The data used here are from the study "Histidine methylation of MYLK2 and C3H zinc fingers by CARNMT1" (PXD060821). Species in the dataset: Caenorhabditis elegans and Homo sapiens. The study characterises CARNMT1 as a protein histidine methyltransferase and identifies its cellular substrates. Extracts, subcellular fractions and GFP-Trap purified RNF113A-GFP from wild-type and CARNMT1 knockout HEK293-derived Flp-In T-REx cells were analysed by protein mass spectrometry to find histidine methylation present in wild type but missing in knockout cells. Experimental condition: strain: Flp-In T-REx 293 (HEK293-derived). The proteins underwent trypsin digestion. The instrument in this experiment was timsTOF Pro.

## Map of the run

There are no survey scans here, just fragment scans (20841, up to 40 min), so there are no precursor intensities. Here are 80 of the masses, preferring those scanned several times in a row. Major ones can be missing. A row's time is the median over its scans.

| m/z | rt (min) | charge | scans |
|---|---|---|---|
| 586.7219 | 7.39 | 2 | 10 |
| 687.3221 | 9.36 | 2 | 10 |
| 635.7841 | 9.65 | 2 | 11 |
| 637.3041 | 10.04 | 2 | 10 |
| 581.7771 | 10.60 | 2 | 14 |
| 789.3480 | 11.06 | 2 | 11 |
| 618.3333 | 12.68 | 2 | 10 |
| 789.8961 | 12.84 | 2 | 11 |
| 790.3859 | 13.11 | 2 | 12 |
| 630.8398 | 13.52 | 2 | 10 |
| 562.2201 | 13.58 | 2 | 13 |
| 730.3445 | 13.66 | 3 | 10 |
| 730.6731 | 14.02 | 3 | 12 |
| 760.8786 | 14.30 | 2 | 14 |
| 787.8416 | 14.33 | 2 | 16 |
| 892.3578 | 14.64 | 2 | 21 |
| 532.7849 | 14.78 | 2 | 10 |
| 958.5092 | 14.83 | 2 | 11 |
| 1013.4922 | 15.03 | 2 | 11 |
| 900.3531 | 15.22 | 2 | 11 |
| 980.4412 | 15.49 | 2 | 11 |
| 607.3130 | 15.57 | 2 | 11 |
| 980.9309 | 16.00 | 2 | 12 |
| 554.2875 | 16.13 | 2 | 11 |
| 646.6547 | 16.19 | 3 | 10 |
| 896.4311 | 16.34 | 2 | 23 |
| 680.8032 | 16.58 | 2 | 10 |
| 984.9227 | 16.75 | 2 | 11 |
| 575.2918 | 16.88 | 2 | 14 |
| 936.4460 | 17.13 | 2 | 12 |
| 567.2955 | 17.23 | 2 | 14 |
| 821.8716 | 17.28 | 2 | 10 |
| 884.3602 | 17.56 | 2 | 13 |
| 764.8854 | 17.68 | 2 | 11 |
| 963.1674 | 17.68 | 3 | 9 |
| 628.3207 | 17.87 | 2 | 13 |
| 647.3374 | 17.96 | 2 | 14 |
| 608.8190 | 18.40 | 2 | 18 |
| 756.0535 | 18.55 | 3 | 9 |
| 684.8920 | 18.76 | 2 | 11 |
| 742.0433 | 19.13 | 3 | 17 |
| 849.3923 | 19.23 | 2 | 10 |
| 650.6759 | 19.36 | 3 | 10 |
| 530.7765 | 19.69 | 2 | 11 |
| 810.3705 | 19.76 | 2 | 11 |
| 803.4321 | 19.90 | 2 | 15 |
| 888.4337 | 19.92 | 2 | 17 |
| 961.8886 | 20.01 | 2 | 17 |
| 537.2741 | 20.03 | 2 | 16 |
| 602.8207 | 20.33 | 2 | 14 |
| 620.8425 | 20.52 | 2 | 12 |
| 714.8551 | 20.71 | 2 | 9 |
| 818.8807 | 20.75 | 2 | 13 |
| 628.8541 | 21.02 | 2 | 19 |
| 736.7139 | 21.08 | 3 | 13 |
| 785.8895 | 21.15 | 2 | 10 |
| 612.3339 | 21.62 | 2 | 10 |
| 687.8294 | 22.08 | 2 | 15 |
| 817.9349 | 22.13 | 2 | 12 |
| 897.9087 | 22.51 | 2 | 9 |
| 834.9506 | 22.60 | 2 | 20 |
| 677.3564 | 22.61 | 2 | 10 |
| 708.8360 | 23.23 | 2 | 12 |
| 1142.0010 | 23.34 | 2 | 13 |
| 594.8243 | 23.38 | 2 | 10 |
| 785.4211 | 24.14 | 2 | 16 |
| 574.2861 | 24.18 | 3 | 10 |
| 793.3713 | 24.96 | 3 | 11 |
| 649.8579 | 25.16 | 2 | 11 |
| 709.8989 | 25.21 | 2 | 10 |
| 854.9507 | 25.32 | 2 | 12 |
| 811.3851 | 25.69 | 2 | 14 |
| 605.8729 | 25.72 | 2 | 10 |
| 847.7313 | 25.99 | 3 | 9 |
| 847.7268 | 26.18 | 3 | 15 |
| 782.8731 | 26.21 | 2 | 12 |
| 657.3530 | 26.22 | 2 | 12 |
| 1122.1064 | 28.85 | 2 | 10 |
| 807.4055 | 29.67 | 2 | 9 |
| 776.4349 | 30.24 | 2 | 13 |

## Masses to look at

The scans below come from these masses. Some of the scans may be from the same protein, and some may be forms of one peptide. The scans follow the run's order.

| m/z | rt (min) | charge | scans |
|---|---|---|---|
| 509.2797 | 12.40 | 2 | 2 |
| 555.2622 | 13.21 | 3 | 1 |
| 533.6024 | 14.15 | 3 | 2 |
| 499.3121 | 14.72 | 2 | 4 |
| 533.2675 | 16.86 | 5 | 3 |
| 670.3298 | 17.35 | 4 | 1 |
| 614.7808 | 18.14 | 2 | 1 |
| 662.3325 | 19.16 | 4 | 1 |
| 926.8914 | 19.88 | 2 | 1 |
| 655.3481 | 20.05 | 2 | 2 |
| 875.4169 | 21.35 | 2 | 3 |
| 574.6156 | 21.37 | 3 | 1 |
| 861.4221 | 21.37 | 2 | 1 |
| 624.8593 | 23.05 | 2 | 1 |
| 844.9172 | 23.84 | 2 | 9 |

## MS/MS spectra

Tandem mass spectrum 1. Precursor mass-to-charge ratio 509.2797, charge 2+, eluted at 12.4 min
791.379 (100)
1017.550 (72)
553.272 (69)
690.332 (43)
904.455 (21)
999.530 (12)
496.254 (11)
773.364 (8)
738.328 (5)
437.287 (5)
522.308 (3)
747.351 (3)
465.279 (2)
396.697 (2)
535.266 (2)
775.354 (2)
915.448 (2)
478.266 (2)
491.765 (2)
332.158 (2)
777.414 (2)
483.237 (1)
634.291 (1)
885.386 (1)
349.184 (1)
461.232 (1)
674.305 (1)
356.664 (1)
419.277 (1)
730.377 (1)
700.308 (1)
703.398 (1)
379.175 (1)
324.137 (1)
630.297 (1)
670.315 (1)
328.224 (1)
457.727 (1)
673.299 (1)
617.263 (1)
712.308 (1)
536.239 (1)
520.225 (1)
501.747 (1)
Marked peaks: 328.22 is b(3); 332.16 is y(3)-NH3; 349.18 is y(3); 437.29 is a(4); 465.28 is b(4); 496.25 is y(4); 522.31 is b(5); 535.27 is y(5)-H2O; 536.24 is y(5)-NH3; 553.27 is y(5); 673.30 is y(6)-NH3; 690.33 is y(6); 773.36 is y(7)-H2O; 791.38 is y(7); 904.46 is y(8); 1017.55 is precursor
Plausible peptides: {"LITHGFSSR": 0.99}
Protein: U3 small nucleolar ribonucleoprotein protein IMP4 (IMP4, Q96G21, Homo sapiens)

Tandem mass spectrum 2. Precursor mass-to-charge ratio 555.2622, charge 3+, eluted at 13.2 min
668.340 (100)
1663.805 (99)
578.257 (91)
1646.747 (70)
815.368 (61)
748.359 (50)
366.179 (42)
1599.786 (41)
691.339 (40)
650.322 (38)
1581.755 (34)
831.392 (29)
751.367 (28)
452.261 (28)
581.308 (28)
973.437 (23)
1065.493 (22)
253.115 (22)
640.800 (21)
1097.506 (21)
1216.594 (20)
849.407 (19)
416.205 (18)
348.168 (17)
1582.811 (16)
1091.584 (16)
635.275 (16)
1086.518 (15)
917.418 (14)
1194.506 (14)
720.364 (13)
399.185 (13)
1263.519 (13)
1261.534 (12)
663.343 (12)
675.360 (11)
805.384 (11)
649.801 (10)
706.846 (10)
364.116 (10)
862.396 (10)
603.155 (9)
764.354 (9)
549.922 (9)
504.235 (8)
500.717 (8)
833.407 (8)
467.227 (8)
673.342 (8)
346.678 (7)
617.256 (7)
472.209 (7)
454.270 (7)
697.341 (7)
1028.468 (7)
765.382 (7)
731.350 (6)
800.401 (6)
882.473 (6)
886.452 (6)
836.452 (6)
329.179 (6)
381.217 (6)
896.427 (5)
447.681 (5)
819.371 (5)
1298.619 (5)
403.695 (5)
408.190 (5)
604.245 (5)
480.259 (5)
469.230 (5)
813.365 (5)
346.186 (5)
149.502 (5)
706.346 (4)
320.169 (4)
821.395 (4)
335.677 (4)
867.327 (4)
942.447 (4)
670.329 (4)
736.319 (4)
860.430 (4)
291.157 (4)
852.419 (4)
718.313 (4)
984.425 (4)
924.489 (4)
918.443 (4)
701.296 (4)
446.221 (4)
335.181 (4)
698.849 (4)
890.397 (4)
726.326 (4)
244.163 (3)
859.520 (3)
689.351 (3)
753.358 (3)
Marked peaks: 291.16 is y(5)^2; 329.18 is EAK internal; 348.17 is b(3)-H2O; 364.12 is M[Oxidation]SE internal; 366.18 is b(3); 381.22 is y(3); 399.19 is y(7)-H2O^2; 408.19 is y(7)^2; 416.21 is b(8)-H2O^2; 452.26 is y(4); 578.26 is b(5); 581.31 is y(5); 640.80 is y(12)-H2O^2; 649.80 is y(12)^2; 650.32 is y(6)-H2O; 663.34 is a(6); 668.34 is y(6); 673.34 is b(6)-H2O; 691.34 is b(6); 697.34 is y(13)-H2O^2; 706.35 is y(13)^2; 720.36 is a(7); 748.36 is b(7); 751.37 is y(7)-CH4SO; 815.37 is y(7); 831.39 is b(8)-H2O; 849.41 is b(8); 852.42 is y(8)-CH4SO; 973.44 is y(9); 1086.52 is y(10); 1194.51 is b(11)-H2O; 1298.62 is y(12)
Plausible peptides: {"HDIPDLGTM[Oxidation]SEAKPH": 0.99}
Protein: U3 small nucleolar ribonucleoprotein protein IMP4 (IMP4, Q96G21, Homo sapiens)

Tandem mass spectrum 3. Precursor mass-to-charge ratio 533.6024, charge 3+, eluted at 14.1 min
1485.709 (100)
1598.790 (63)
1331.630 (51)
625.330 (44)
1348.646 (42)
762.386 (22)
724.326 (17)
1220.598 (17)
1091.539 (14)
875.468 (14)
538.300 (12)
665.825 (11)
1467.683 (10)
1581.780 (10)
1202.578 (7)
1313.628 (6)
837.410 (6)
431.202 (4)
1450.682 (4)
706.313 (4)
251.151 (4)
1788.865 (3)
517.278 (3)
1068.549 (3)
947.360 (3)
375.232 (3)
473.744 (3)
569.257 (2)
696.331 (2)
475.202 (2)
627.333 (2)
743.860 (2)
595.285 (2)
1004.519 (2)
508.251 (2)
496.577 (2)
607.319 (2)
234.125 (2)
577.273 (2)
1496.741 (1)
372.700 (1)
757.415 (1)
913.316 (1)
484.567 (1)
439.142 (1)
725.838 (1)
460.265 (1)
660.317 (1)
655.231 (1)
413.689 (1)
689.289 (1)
Marked peaks: 251.15 is b(2); 372.70 is y(6)-H2O^2; 375.23 is y(3); 508.25 is b(4); 538.30 is y(4); 577.27 is b(5)-H2O; 595.29 is b(5); 607.32 is y(5)-H2O; 625.33 is y(5); 660.32 is b(11)-H2O^2; 665.83 is y(11)-H2O^2; 696.33 is a(6); 706.31 is b(6)-H2O; 724.33 is b(6); 762.39 is y(6); 837.41 is b(7); 875.47 is y(7); 1004.52 is y(8); 1091.54 is y(9); 1202.58 is y(10)-H2O; 1220.60 is y(10); 1331.63 is y(11)-NH3; 1348.65 is y(11); 1467.68 is y(12)-H2O; 1485.71 is y(12); 1598.79 is precursor
Plausible peptides: {"IHQESELHSYLSR": 0.99}
Protein: E3 ubiquitin-protein ligase CHIP (STUB1, Q9UNE7, Homo sapiens)

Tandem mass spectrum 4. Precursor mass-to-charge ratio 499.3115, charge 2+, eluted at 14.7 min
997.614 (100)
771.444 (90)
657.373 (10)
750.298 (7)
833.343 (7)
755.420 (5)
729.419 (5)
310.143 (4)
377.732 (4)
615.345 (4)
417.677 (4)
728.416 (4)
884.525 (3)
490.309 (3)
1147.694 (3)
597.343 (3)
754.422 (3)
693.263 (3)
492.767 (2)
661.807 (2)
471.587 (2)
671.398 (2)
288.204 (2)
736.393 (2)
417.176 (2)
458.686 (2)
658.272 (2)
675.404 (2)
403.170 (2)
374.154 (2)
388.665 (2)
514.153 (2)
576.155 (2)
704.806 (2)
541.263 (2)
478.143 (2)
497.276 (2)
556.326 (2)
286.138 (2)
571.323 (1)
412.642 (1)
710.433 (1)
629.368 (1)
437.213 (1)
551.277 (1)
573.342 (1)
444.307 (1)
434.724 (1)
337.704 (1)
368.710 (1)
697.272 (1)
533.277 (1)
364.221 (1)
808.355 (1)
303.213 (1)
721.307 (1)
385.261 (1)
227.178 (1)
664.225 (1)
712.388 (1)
Marked peaks: 227.18 is b(2); 337.70 is y(5)^2; 444.31 is y(3); 490.31 is precursor-H2O^2; 556.33 is y(4)-NH3; 573.34 is y(4); 657.37 is y(5)-NH3; 754.42 is y(6)-NH3; 771.44 is y(6); 884.53 is y(7); 997.61 is precursor
Plausible peptides: {"LIPTELRR": 0.95}
Protein: U3 small nucleolar ribonucleoprotein protein IMP4 (IMP4, Q96G21, Homo sapiens)

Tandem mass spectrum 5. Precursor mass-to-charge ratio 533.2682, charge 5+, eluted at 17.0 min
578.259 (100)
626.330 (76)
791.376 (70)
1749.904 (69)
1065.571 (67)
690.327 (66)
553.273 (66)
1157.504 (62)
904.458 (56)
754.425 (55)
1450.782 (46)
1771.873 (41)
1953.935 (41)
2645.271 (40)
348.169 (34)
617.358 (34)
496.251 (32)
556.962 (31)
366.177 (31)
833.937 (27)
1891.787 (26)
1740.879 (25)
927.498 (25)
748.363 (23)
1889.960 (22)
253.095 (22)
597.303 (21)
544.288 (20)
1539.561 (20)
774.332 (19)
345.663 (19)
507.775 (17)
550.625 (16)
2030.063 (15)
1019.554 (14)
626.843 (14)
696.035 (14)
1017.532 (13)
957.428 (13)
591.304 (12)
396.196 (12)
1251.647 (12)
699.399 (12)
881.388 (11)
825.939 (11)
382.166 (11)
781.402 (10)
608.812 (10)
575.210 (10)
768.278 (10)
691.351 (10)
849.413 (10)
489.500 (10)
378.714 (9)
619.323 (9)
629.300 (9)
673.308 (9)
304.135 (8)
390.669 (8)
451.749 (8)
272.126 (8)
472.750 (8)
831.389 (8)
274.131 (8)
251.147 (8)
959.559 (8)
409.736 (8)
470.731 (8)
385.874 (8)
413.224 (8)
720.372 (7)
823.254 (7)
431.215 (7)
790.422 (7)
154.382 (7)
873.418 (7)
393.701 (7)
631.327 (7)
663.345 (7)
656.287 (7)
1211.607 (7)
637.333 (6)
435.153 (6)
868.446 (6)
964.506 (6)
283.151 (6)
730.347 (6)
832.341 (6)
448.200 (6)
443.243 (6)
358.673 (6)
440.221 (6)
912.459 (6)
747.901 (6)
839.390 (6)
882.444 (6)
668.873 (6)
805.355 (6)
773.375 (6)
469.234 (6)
Compared with scan 2, this peptide measures about 998.54 Da heavier. Shared peaks include that scan's b(3), b(5), b(6), b(7) and b(8). Moved by the same mass, divided by the ion's charge: scan 2's y(4) to 1450.78 (y(13) here), y(5)^2 to 790.42 (y(14)^2 here).
Marked peaks: 253.10 is b(2); 345.66 is y(6)^2; 348.17 is b(3)-H2O; 366.18 is b(3); 396.20 is y(7)^2; 435.15 is M[Oxidation]SEA internal; 496.25 is y(4); 553.27 is y(5); 578.26 is b(5); 626.33 is y(11)^2; 663.35 is a(6); 673.31 is y(6)-NH3; 690.33 is y(6); 691.35 is b(6); 720.37 is a(7); 730.35 is b(7)-H2O; 748.36 is b(7); 773.38 is y(7)-H2O; 781.40 is y(14)-H2O^2; 790.42 is y(14)^2; 791.38 is y(7); 831.39 is b(8)-H2O; 833.94 is y(15)^2; 849.41 is b(8); 904.46 is y(8); 1017.53 is y(9); 1251.65 is y(11); 1450.78 is y(13); 1749.90 is y(16)-CH4SO; 1953.94 is y(18)-H2O
Plausible peptides: {"HDIPDLGTM[Oxidation]SEAKPHLITHGFSSR": 0.99}
Protein: U3 small nucleolar ribonucleoprotein protein IMP4 (IMP4, Q96G21, Homo sapiens)

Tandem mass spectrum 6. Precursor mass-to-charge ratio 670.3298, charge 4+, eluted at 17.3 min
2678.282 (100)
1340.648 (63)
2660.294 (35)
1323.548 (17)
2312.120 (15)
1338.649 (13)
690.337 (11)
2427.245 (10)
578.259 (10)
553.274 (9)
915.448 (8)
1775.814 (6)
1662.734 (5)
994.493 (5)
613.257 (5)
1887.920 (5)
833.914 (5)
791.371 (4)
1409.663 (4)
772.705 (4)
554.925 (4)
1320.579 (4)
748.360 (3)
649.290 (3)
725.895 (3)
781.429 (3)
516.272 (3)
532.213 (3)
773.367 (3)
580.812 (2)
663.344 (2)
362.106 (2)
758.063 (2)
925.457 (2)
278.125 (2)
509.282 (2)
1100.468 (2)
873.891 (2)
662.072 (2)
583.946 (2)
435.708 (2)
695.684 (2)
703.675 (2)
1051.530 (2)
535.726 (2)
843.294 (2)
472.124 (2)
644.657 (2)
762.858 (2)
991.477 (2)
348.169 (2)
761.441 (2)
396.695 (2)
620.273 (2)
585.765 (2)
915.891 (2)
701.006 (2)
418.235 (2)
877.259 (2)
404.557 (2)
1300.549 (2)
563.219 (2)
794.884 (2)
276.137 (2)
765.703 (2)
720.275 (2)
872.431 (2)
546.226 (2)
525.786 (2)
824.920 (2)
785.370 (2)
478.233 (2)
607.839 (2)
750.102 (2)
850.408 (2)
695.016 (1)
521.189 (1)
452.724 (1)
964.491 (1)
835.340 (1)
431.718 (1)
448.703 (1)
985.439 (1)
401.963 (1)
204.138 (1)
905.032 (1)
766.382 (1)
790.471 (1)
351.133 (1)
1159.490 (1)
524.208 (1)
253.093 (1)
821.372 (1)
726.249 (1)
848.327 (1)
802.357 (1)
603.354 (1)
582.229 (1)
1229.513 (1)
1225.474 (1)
Marked peaks: 253.09 is b(2); 348.17 is b(3)-H2O; 478.23 is y(4)-H2O; 509.28 is y(9)^2; 553.27 is y(5); 578.26 is b(5); 690.34 is y(6); 725.90 is y(13)^2; 748.36 is b(7); 762.86 is b(14)^2; 773.37 is y(7)-H2O; 781.43 is y(14)-H2O^2; 791.37 is y(7); 824.92 is y(15)-H2O^2; 915.45 is y(16)^2; 994.49 is y(18)^2; 1409.66 is b(13)-H2O; 1887.92 is b(17); 2312.12 is b(21)-H2O
Plausible peptides: {"HDIPDLGTM[Dioxidation]SEAKPHLITHGFSSR": 0.40}
Protein: U3 small nucleolar ribonucleoprotein protein IMP4 (IMP4, Q96G21, Homo sapiens), if the peptide is right

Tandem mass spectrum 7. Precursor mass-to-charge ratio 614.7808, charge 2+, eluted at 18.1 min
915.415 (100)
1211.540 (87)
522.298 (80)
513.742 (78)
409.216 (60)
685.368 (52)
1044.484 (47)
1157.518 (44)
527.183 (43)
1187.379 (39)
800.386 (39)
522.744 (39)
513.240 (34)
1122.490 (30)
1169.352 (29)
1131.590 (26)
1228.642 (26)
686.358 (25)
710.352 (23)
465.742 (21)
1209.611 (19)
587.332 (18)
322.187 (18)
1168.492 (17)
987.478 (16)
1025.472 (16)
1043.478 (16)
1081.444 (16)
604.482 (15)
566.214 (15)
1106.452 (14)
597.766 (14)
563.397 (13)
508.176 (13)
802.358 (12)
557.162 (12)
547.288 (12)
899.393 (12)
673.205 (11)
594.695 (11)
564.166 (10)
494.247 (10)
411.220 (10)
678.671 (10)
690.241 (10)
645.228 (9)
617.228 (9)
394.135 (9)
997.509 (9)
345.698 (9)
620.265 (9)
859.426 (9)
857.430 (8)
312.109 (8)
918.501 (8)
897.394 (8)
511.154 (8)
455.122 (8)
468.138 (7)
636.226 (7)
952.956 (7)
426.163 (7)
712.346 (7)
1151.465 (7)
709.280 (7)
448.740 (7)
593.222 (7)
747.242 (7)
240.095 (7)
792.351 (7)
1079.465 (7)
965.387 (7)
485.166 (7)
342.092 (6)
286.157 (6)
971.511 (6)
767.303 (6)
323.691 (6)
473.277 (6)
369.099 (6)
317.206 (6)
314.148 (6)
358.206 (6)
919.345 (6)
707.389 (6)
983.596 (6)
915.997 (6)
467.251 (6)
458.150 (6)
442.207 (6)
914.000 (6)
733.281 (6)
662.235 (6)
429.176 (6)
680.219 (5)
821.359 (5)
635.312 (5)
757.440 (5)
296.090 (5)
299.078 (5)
Marked peaks: 314.15 is b(3); 322.19 is y(2); 409.22 is y(3); 429.18 is b(4); 513.24 is y(8)-H2O^2; 522.30 is y(4); 527.18 is b(5)-NH3; 685.37 is y(5); 690.24 is b(6)-NH3; 800.39 is y(6); 897.39 is y(7)-H2O; 915.42 is y(7); 1025.47 is y(8)-H2O; 1043.48 is y(8); 1157.52 is y(9)
Plausible peptides: {"ANQDDYISFR": 0.99}
Protein: U3 small nucleolar ribonucleoprotein protein IMP4 (IMP4, Q96G21, Homo sapiens)

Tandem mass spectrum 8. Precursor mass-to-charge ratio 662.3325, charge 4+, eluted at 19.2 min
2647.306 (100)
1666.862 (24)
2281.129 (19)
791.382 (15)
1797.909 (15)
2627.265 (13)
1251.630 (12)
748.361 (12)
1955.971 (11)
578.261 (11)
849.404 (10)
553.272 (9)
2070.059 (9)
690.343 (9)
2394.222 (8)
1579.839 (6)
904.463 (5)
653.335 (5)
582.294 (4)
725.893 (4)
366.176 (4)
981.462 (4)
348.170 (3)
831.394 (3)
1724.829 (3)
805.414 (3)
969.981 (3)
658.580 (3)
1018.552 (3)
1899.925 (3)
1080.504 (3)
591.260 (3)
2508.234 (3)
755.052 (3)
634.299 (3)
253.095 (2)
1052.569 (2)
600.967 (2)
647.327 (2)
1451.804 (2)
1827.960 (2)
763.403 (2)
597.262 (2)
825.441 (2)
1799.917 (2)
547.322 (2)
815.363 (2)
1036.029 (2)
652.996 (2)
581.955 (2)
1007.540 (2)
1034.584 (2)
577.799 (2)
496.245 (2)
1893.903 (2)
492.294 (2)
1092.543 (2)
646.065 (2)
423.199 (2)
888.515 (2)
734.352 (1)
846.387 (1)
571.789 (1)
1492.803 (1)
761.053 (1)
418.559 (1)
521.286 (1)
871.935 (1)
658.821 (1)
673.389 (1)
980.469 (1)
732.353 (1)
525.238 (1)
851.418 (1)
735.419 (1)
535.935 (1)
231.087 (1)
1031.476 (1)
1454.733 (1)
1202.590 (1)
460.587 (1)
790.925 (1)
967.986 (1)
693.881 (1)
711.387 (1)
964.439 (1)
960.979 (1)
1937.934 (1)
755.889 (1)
Compared with scan 5, the neutral mass is about 16.00 Da lighter. Recurring here: scan 5's b(5), b(7), b(8), y(4), y(5), y(6), y(7) and y(8).
Marked peaks: 253.10 is b(2); 348.17 is b(3)-H2O; 366.18 is b(3); 460.59 is y(12)^3; 496.25 is y(4); 525.24 is b(10)-H2O^2; 553.27 is y(5); 577.80 is y(10)^2; 578.26 is b(5); 653.00 is b(18)^3; 690.34 is y(6); 725.89 is y(13)^2; 748.36 is b(7); 761.05 is y(21)^3; 791.38 is y(7); 831.39 is b(8)-H2O; 849.40 is b(8); 871.94 is b(16)^2; 904.46 is y(8); 969.98 is b(18)-H2O^2; 980.47 is b(9); 1092.54 is y(20)^2; 1579.84 is y(14); 1666.86 is y(15); 1724.83 is b(16)-H2O; 1797.91 is y(16); 1937.93 is y(18)-H2O; 1955.97 is y(18); 2281.13 is y(21); 2394.22 is y(22)
Plausible peptides: {"HDIPDLGTMSEAKPHLITHGFSSR": 0.99}
Protein: U3 small nucleolar ribonucleoprotein protein IMP4 (IMP4, Q96G21, Homo sapiens)

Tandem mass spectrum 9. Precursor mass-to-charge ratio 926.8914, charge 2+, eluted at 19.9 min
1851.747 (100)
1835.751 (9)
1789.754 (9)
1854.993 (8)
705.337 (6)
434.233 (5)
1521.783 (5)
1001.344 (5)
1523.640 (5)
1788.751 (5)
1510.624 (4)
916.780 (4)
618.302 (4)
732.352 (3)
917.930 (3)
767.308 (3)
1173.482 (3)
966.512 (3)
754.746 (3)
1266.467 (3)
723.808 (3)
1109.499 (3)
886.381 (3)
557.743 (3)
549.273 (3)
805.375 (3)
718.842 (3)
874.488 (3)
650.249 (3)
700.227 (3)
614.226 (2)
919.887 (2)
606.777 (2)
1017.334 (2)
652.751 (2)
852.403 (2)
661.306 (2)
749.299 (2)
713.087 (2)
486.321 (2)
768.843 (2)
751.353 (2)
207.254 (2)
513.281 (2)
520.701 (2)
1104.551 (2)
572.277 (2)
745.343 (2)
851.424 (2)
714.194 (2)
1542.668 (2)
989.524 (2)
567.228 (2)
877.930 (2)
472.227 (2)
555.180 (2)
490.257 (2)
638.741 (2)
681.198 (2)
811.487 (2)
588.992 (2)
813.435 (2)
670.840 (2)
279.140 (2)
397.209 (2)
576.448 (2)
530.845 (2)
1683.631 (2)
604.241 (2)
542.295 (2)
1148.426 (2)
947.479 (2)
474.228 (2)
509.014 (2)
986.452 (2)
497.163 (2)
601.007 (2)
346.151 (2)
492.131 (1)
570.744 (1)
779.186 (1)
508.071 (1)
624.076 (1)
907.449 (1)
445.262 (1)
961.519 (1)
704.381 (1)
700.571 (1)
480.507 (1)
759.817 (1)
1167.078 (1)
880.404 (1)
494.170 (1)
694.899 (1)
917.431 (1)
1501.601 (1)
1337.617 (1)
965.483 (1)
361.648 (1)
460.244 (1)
Marked peaks: 490.26 is y(4); 497.16 is b(4); 618.30 is y(5); 705.34 is y(6); 852.40 is y(7); 947.48 is y(8)-H2O; 965.48 is y(8); 1001.34 is b(8); 1148.43 is b(9); 1542.67 is y(13)
Plausible peptides: {"YM[Oxidation]ADM[Oxidation]DELFSQVDEK": 0.90}
Protein: E3 ubiquitin-protein ligase CHIP (STUB1, Q9UNE7, Homo sapiens)

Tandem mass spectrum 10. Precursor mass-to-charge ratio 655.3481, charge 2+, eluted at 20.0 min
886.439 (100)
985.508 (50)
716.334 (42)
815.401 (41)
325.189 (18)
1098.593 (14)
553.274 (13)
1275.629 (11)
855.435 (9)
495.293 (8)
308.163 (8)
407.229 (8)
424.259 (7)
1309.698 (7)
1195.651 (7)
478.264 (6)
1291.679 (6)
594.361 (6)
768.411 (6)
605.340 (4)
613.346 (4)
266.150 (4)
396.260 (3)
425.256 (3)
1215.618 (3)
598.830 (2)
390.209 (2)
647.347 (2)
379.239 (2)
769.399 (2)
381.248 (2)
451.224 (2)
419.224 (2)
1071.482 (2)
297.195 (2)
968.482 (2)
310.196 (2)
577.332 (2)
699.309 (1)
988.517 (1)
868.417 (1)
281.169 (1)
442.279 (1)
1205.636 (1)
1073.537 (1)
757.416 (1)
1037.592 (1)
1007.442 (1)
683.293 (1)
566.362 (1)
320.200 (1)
Marked peaks: 297.20 is a(3); 308.16 is b(3)-NH3; 325.19 is b(3); 381.25 is PLVA internal; 390.21 is y(3); 396.26 is a(4); 407.23 is b(4)-NH3; 424.26 is b(4); 478.26 is b(5)-NH3; 495.29 is b(5); 553.27 is y(4); 566.36 is a(6); 577.33 is b(6)-NH3; 594.36 is b(6); 699.31 is y(5)-NH3; 716.33 is y(5); 757.42 is b(7); 815.40 is y(6); 886.44 is y(7); 968.48 is y(8)-NH3; 985.51 is y(8); 1098.59 is y(9); 1195.65 is y(10)
Plausible peptides: {"NPLVAVYYTNR": 0.99}
Protein: E3 ubiquitin-protein ligase CHIP (STUB1, Q9UNE7, Homo sapiens)

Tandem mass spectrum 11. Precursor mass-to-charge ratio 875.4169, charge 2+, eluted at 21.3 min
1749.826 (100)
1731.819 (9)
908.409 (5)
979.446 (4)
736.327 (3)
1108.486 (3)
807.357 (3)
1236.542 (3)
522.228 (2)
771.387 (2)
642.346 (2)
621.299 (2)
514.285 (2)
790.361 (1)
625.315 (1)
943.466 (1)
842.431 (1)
Marked peaks: 514.29 is b(5); 522.23 is y(3); 621.30 is y(4); 625.32 is b(6)-NH3; 642.35 is b(6); 736.33 is y(5); 771.39 is b(7); 790.36 is y(13)^2; 807.36 is y(6); 842.43 is b(8); 908.41 is y(7); 943.47 is b(9); 979.45 is y(8); 1108.49 is y(9); 1236.54 is y(10); 1749.83 is precursor
Plausible peptides: {"LGTLEQEATADVEW[Dioxidation]R": 0.85}
Protein: U3 small nucleolar ribonucleoprotein protein IMP4 (IMP4, Q96G21, Homo sapiens)

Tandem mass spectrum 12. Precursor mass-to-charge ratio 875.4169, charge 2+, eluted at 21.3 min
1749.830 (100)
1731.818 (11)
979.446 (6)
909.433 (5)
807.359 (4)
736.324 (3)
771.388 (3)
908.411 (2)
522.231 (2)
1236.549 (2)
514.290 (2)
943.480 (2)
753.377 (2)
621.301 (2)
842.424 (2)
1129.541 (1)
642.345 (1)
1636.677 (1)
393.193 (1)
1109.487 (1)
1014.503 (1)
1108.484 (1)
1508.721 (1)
Same precursor as scan 11 and at about the same time. Recurring here: scan 11's y(3), y(4), y(5), y(6), y(7), y(8), y(9) and y(10).
Marked peaks: 393.19 is y(2); 514.29 is b(5); 522.23 is y(3); 621.30 is y(4); 642.35 is b(6); 736.32 is y(5); 753.38 is b(7)-H2O; 771.39 is b(7); 807.36 is y(6); 842.42 is b(8); 908.41 is y(7); 943.48 is b(9); 979.45 is y(8); 1014.50 is b(10); 1108.48 is y(9); 1109.49 is y(9) isotope; 1129.54 is b(11); 1236.55 is y(10); 1749.83 is precursor
Plausible peptides: {"LGTLEQEATADVEW[Dioxidation]R": 0.85}
Protein: U3 small nucleolar ribonucleoprotein protein IMP4 (IMP4, Q96G21, Homo sapiens)

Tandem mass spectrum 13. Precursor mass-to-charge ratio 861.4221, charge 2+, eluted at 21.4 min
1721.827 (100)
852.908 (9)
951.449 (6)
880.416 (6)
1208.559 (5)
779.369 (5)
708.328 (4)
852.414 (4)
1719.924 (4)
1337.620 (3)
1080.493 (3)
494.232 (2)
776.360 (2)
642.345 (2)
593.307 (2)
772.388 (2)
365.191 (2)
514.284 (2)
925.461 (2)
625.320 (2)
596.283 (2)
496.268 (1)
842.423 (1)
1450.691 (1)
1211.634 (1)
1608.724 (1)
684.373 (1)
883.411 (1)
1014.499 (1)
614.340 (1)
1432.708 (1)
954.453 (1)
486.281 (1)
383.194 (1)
Compared with scan 11, this peptide measures about 27.99 Da lighter. Shared peaks include that scan's b(5), b(6) and b(8). Moved by the same mass: scan 11's y(3) to 494.23, y(4) to 593.31, y(5) to 708.33, y(6) to 779.37, y(7) to 880.42.
Marked peaks: 365.19 is y(2); 494.23 is y(3); 496.27 is b(5)-H2O; 514.28 is b(5); 593.31 is y(4); 625.32 is b(6)-NH3; 642.35 is b(6); 708.33 is y(5); 776.36 is y(13)^2; 779.37 is y(6); 842.42 is b(8); 852.41 is precursor-H2O^2; 852.91 is precursor-NH3^2; 880.42 is y(7); 925.46 is b(9)-H2O; 951.45 is y(8); 1014.50 is b(10); 1080.49 is y(9); 1208.56 is y(10); 1337.62 is y(11); 1450.69 is y(12); 1608.72 is y(14); 1721.83 is precursor
Plausible peptides: {"LGTLEQEATADVEW[Trp->Kynurenin]R": 0.90}
Protein: U3 small nucleolar ribonucleoprotein protein IMP4 (IMP4, Q96G21, Homo sapiens)

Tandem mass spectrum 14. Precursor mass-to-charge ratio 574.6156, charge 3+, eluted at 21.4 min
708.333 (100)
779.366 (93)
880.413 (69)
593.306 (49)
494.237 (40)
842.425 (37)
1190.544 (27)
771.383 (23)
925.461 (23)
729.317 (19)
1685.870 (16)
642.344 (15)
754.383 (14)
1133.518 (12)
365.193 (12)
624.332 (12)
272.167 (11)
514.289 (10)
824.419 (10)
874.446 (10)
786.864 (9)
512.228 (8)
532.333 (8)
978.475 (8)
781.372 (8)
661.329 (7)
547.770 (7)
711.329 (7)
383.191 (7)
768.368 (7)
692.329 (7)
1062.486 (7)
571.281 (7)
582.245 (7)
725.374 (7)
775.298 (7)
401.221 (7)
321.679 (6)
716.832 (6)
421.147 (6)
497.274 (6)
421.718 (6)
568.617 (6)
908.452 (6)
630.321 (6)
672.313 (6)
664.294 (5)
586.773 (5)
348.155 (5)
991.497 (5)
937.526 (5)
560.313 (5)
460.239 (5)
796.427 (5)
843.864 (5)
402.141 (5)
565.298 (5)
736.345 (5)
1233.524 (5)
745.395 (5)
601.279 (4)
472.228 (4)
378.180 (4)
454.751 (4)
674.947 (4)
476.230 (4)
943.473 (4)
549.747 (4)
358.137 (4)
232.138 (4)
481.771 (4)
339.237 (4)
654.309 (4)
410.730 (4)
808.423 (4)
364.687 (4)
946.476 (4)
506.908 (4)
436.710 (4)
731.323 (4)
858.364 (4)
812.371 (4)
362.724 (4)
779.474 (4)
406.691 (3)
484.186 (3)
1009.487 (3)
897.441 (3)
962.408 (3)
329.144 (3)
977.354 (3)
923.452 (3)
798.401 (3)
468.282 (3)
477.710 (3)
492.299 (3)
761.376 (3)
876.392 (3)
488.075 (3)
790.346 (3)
The same neutral mass as scan 13, at another charge and at about the same time. Recurring here: scan 13's b(6), b(8), y(2), y(3), y(4), y(5), y(6) and y(7).
Marked peaks: 329.14 is QEA internal; 365.19 is y(2); 476.23 is y(8)^2; 494.24 is y(3); 514.29 is b(5); 568.62 is precursor-H2O^3; 593.31 is y(4); 624.33 is b(6)-H2O; 642.34 is b(6); 708.33 is y(5); 716.83 is y(12)-H2O^2; 771.38 is b(7); 779.37 is y(6); 824.42 is b(8)-H2O; 842.43 is b(8); 880.41 is y(7); 925.46 is b(9)-H2O; 943.47 is b(9); 1062.49 is y(9)-H2O; 1190.54 is y(10)-H2O
Plausible peptides: {"LGTLEQEATADVEW[Trp->Kynurenin]R": 0.85}
Protein: U3 small nucleolar ribonucleoprotein protein IMP4 (IMP4, Q96G21, Homo sapiens)

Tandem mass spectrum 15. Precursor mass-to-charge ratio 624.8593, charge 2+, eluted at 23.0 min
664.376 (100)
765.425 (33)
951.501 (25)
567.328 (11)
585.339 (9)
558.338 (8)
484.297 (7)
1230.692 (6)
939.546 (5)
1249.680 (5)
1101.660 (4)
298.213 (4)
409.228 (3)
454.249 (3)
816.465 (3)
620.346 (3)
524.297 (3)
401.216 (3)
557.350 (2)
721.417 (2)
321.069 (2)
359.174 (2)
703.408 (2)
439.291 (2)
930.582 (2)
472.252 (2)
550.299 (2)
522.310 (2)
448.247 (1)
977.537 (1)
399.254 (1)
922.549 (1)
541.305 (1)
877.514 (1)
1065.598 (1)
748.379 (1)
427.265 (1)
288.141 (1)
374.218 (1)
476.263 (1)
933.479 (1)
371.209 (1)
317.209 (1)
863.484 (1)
Marked peaks: 298.21 is b(3); 374.22 is y(7)-H2O^2; 401.22 is LWT internal; 476.26 is y(8)^2; 484.30 is b(4); 550.30 is y(5)-NH3; 567.33 is y(5); 585.34 is b(5); 664.38 is y(6); 765.43 is y(7); 933.48 is y(8)-H2O; 951.50 is y(8); 977.54 is b(9)
Plausible peptides: {"ALLWTPPPTPR": 0.99}
Protein: RBPJ-interacting and tubulin-associated protein 1 (RITA1, Q96K30, Homo sapiens)

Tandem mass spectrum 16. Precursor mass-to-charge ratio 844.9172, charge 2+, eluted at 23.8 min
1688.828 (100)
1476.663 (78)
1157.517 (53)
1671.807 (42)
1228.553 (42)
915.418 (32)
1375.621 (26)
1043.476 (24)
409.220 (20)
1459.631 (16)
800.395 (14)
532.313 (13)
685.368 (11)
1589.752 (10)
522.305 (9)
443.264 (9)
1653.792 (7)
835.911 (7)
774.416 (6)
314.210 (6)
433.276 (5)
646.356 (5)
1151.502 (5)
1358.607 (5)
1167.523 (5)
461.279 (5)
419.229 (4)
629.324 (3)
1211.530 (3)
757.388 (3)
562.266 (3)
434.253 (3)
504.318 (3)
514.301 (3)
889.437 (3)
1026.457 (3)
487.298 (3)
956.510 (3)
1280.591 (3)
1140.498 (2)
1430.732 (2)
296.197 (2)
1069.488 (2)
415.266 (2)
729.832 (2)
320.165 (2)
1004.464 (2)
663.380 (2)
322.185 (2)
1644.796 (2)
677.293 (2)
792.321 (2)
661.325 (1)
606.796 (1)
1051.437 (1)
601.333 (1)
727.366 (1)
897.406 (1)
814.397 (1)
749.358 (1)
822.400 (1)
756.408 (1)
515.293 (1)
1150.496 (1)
Against scan 7, this peptide measures about 460.27 Da heavier. The peaks in common include that scan's y(2), y(3), y(4), y(5), y(6), y(7), y(8) and y(9). Shifted by that mass: scan 7's b(3) to 774.42 (b(7) here), b(4) to 889.44 (b(8) here).
Marked peaks: 296.20 is b(3)-H2O; 314.21 is b(3); 322.19 is y(2); 409.22 is y(3); 433.28 is a(4); 443.26 is b(4)-H2O; 461.28 is b(4); 504.32 is a(5); 514.30 is b(5)-H2O; 522.31 is y(4); 532.31 is b(5); 629.32 is b(6)-NH3; 646.36 is b(6); 685.37 is y(5); 729.83 is y(12)-H2O^2; 756.41 is b(7)-H2O; 757.39 is b(7)-NH3; 774.42 is b(7); 800.40 is y(6); 835.91 is precursor-H2O^2; 889.44 is b(8); 897.41 is y(7)-H2O; 915.42 is y(7); 1004.46 is b(9); 1026.46 is y(8)-NH3; 1043.48 is y(8); 1140.50 is y(9)-NH3; 1150.50 is b(10)-NH3; 1157.52 is y(9); 1167.52 is b(10); 1211.53 is y(10)-NH3; 1228.55 is y(10); 1280.59 is b(11); 1358.61 is y(11)-NH3; 1375.62 is y(11); 1459.63 is y(12)-NH3; 1476.66 is y(12); 1589.75 is y(13); 1688.83 is precursor
Plausible peptides: {"VITFANQDDYISFR": 0.99}
Protein: U3 small nucleolar ribonucleoprotein protein IMP4 (IMP4, Q96G21, Homo sapiens)

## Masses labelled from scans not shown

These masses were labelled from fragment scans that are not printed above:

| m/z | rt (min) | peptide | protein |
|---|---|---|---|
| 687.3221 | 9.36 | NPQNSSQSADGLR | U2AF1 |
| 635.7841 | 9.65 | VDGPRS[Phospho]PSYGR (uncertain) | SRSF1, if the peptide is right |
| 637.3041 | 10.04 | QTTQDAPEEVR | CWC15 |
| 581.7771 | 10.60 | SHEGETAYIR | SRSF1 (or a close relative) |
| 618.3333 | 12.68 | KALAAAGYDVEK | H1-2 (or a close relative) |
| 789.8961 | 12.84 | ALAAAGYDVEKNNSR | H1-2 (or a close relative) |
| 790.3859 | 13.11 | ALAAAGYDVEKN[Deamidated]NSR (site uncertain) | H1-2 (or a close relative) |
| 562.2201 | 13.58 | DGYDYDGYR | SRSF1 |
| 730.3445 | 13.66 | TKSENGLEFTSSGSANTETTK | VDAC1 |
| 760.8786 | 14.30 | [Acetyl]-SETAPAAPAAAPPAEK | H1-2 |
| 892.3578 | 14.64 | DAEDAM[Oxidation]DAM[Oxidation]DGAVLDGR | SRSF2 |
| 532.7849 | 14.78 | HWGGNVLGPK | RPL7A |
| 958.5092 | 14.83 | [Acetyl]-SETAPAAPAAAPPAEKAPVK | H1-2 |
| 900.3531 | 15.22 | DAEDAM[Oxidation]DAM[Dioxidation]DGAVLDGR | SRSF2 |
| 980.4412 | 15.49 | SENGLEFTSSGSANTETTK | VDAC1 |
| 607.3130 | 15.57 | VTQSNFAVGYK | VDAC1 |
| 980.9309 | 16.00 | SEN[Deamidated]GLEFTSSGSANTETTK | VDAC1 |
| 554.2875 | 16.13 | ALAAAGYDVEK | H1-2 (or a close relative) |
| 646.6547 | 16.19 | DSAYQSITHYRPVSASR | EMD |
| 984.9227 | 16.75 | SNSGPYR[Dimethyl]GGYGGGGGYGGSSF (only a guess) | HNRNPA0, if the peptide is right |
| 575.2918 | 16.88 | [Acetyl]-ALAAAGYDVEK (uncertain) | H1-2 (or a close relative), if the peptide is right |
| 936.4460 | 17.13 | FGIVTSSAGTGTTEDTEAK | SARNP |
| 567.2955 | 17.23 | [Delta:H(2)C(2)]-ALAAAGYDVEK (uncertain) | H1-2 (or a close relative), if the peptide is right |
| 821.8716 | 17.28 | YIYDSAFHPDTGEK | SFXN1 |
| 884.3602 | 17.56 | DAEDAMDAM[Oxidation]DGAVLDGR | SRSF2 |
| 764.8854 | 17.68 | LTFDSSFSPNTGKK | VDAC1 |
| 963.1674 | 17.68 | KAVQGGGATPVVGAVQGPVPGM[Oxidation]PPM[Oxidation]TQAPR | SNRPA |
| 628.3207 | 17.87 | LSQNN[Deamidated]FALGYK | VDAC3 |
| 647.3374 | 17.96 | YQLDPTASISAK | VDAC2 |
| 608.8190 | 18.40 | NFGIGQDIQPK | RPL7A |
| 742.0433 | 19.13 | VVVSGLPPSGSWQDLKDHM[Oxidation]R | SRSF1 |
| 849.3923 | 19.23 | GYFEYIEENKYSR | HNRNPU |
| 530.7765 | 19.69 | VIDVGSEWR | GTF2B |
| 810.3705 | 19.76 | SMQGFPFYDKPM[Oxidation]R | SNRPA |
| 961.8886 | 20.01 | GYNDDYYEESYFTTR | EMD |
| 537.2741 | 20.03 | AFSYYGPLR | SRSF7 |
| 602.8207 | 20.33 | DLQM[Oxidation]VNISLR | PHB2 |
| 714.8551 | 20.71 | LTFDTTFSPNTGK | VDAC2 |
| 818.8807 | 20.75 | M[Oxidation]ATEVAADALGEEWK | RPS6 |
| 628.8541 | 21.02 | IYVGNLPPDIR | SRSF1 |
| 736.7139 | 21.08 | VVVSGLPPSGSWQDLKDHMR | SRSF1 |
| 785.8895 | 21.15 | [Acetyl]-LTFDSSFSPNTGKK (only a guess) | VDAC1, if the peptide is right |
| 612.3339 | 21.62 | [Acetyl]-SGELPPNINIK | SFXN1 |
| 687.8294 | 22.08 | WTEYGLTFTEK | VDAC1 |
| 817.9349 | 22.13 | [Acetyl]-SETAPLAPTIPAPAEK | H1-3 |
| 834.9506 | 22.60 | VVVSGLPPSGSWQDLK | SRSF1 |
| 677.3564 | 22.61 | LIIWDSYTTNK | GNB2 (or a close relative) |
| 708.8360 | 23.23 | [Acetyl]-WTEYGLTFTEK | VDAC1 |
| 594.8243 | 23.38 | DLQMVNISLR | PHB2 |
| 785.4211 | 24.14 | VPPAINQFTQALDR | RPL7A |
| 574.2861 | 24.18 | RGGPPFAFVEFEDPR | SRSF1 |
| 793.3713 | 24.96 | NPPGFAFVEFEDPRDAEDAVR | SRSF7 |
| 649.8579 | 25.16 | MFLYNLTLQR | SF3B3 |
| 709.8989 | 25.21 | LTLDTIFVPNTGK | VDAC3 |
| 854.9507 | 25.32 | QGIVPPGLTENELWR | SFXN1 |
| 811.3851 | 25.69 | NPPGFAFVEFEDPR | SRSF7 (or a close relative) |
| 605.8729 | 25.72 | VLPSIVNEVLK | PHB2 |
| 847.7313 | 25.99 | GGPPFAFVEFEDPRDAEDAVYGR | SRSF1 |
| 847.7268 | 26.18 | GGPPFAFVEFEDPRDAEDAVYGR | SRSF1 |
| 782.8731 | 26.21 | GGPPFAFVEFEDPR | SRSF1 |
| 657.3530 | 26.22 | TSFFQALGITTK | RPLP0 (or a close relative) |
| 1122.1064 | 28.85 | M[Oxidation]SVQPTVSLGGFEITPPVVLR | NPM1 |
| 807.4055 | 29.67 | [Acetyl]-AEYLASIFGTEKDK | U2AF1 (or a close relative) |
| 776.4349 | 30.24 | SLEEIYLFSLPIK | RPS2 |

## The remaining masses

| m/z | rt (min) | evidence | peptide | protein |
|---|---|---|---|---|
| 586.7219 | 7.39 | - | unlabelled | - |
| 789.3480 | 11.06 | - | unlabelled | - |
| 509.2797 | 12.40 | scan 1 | LITHGFSSR | IMP4 |
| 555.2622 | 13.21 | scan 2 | HDIPDLGTM[Oxidation]SEAKPH | IMP4 |
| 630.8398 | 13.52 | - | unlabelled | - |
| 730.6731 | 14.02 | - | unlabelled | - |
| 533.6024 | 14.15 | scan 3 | IHQESELHSYLSR | STUB1 |
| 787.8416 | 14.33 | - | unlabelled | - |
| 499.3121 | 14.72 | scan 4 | LIPTELRR | IMP4 |
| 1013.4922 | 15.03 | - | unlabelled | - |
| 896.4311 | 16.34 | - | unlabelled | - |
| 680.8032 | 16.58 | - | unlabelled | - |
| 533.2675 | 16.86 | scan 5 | HDIPDLGTM[Oxidation]SEAKPHLITHGFSSR | IMP4 |
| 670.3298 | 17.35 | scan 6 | HDIPDLGTM[Dioxidation]SEAKPHLITHGFSSR (only a guess) | IMP4, if the peptide is right |
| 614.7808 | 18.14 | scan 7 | ANQDDYISFR | IMP4 |
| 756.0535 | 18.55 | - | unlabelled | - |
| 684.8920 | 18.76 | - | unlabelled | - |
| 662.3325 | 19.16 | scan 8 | HDIPDLGTMSEAKPHLITHGFSSR | IMP4 |
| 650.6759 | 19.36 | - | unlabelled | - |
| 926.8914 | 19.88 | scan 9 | YM[Oxidation]ADM[Oxidation]DELFSQVDEK | STUB1 |
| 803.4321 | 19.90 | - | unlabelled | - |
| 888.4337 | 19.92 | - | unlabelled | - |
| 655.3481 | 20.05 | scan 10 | NPLVAVYYTNR | STUB1 |
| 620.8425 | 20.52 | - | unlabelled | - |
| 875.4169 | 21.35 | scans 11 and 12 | LGTLEQEATADVEW[Dioxidation]R | IMP4 |
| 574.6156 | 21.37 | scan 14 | LGTLEQEATADVEW[Trp->Kynurenin]R | IMP4 |
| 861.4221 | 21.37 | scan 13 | LGTLEQEATADVEW[Trp->Kynurenin]R | IMP4 |
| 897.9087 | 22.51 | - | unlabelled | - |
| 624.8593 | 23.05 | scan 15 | ALLWTPPPTPR | RITA1 |
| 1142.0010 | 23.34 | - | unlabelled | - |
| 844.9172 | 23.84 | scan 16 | VITFANQDDYISFR | IMP4 |

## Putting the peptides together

- Scans 1, 2, 4, 5, 7, 8, 11, 12, 13, 14 and 16: 7 peptides of U3 small nucleolar ribonucleoprotein protein IMP4 (IMP4, Q96G21, Homo sapiens). These scans cover residues 41-48, 171-194, 217-230 and 260-274 of its 291 residues. Scan 6 may belong here too.
- Scans 3, 9 and 10: 3 peptides of E3 ubiquitin-protein ligase CHIP (STUB1, Q9UNE7, Homo sapiens). These scans cover residues 56-66, 155-167 and 207-221 of its 303 residues.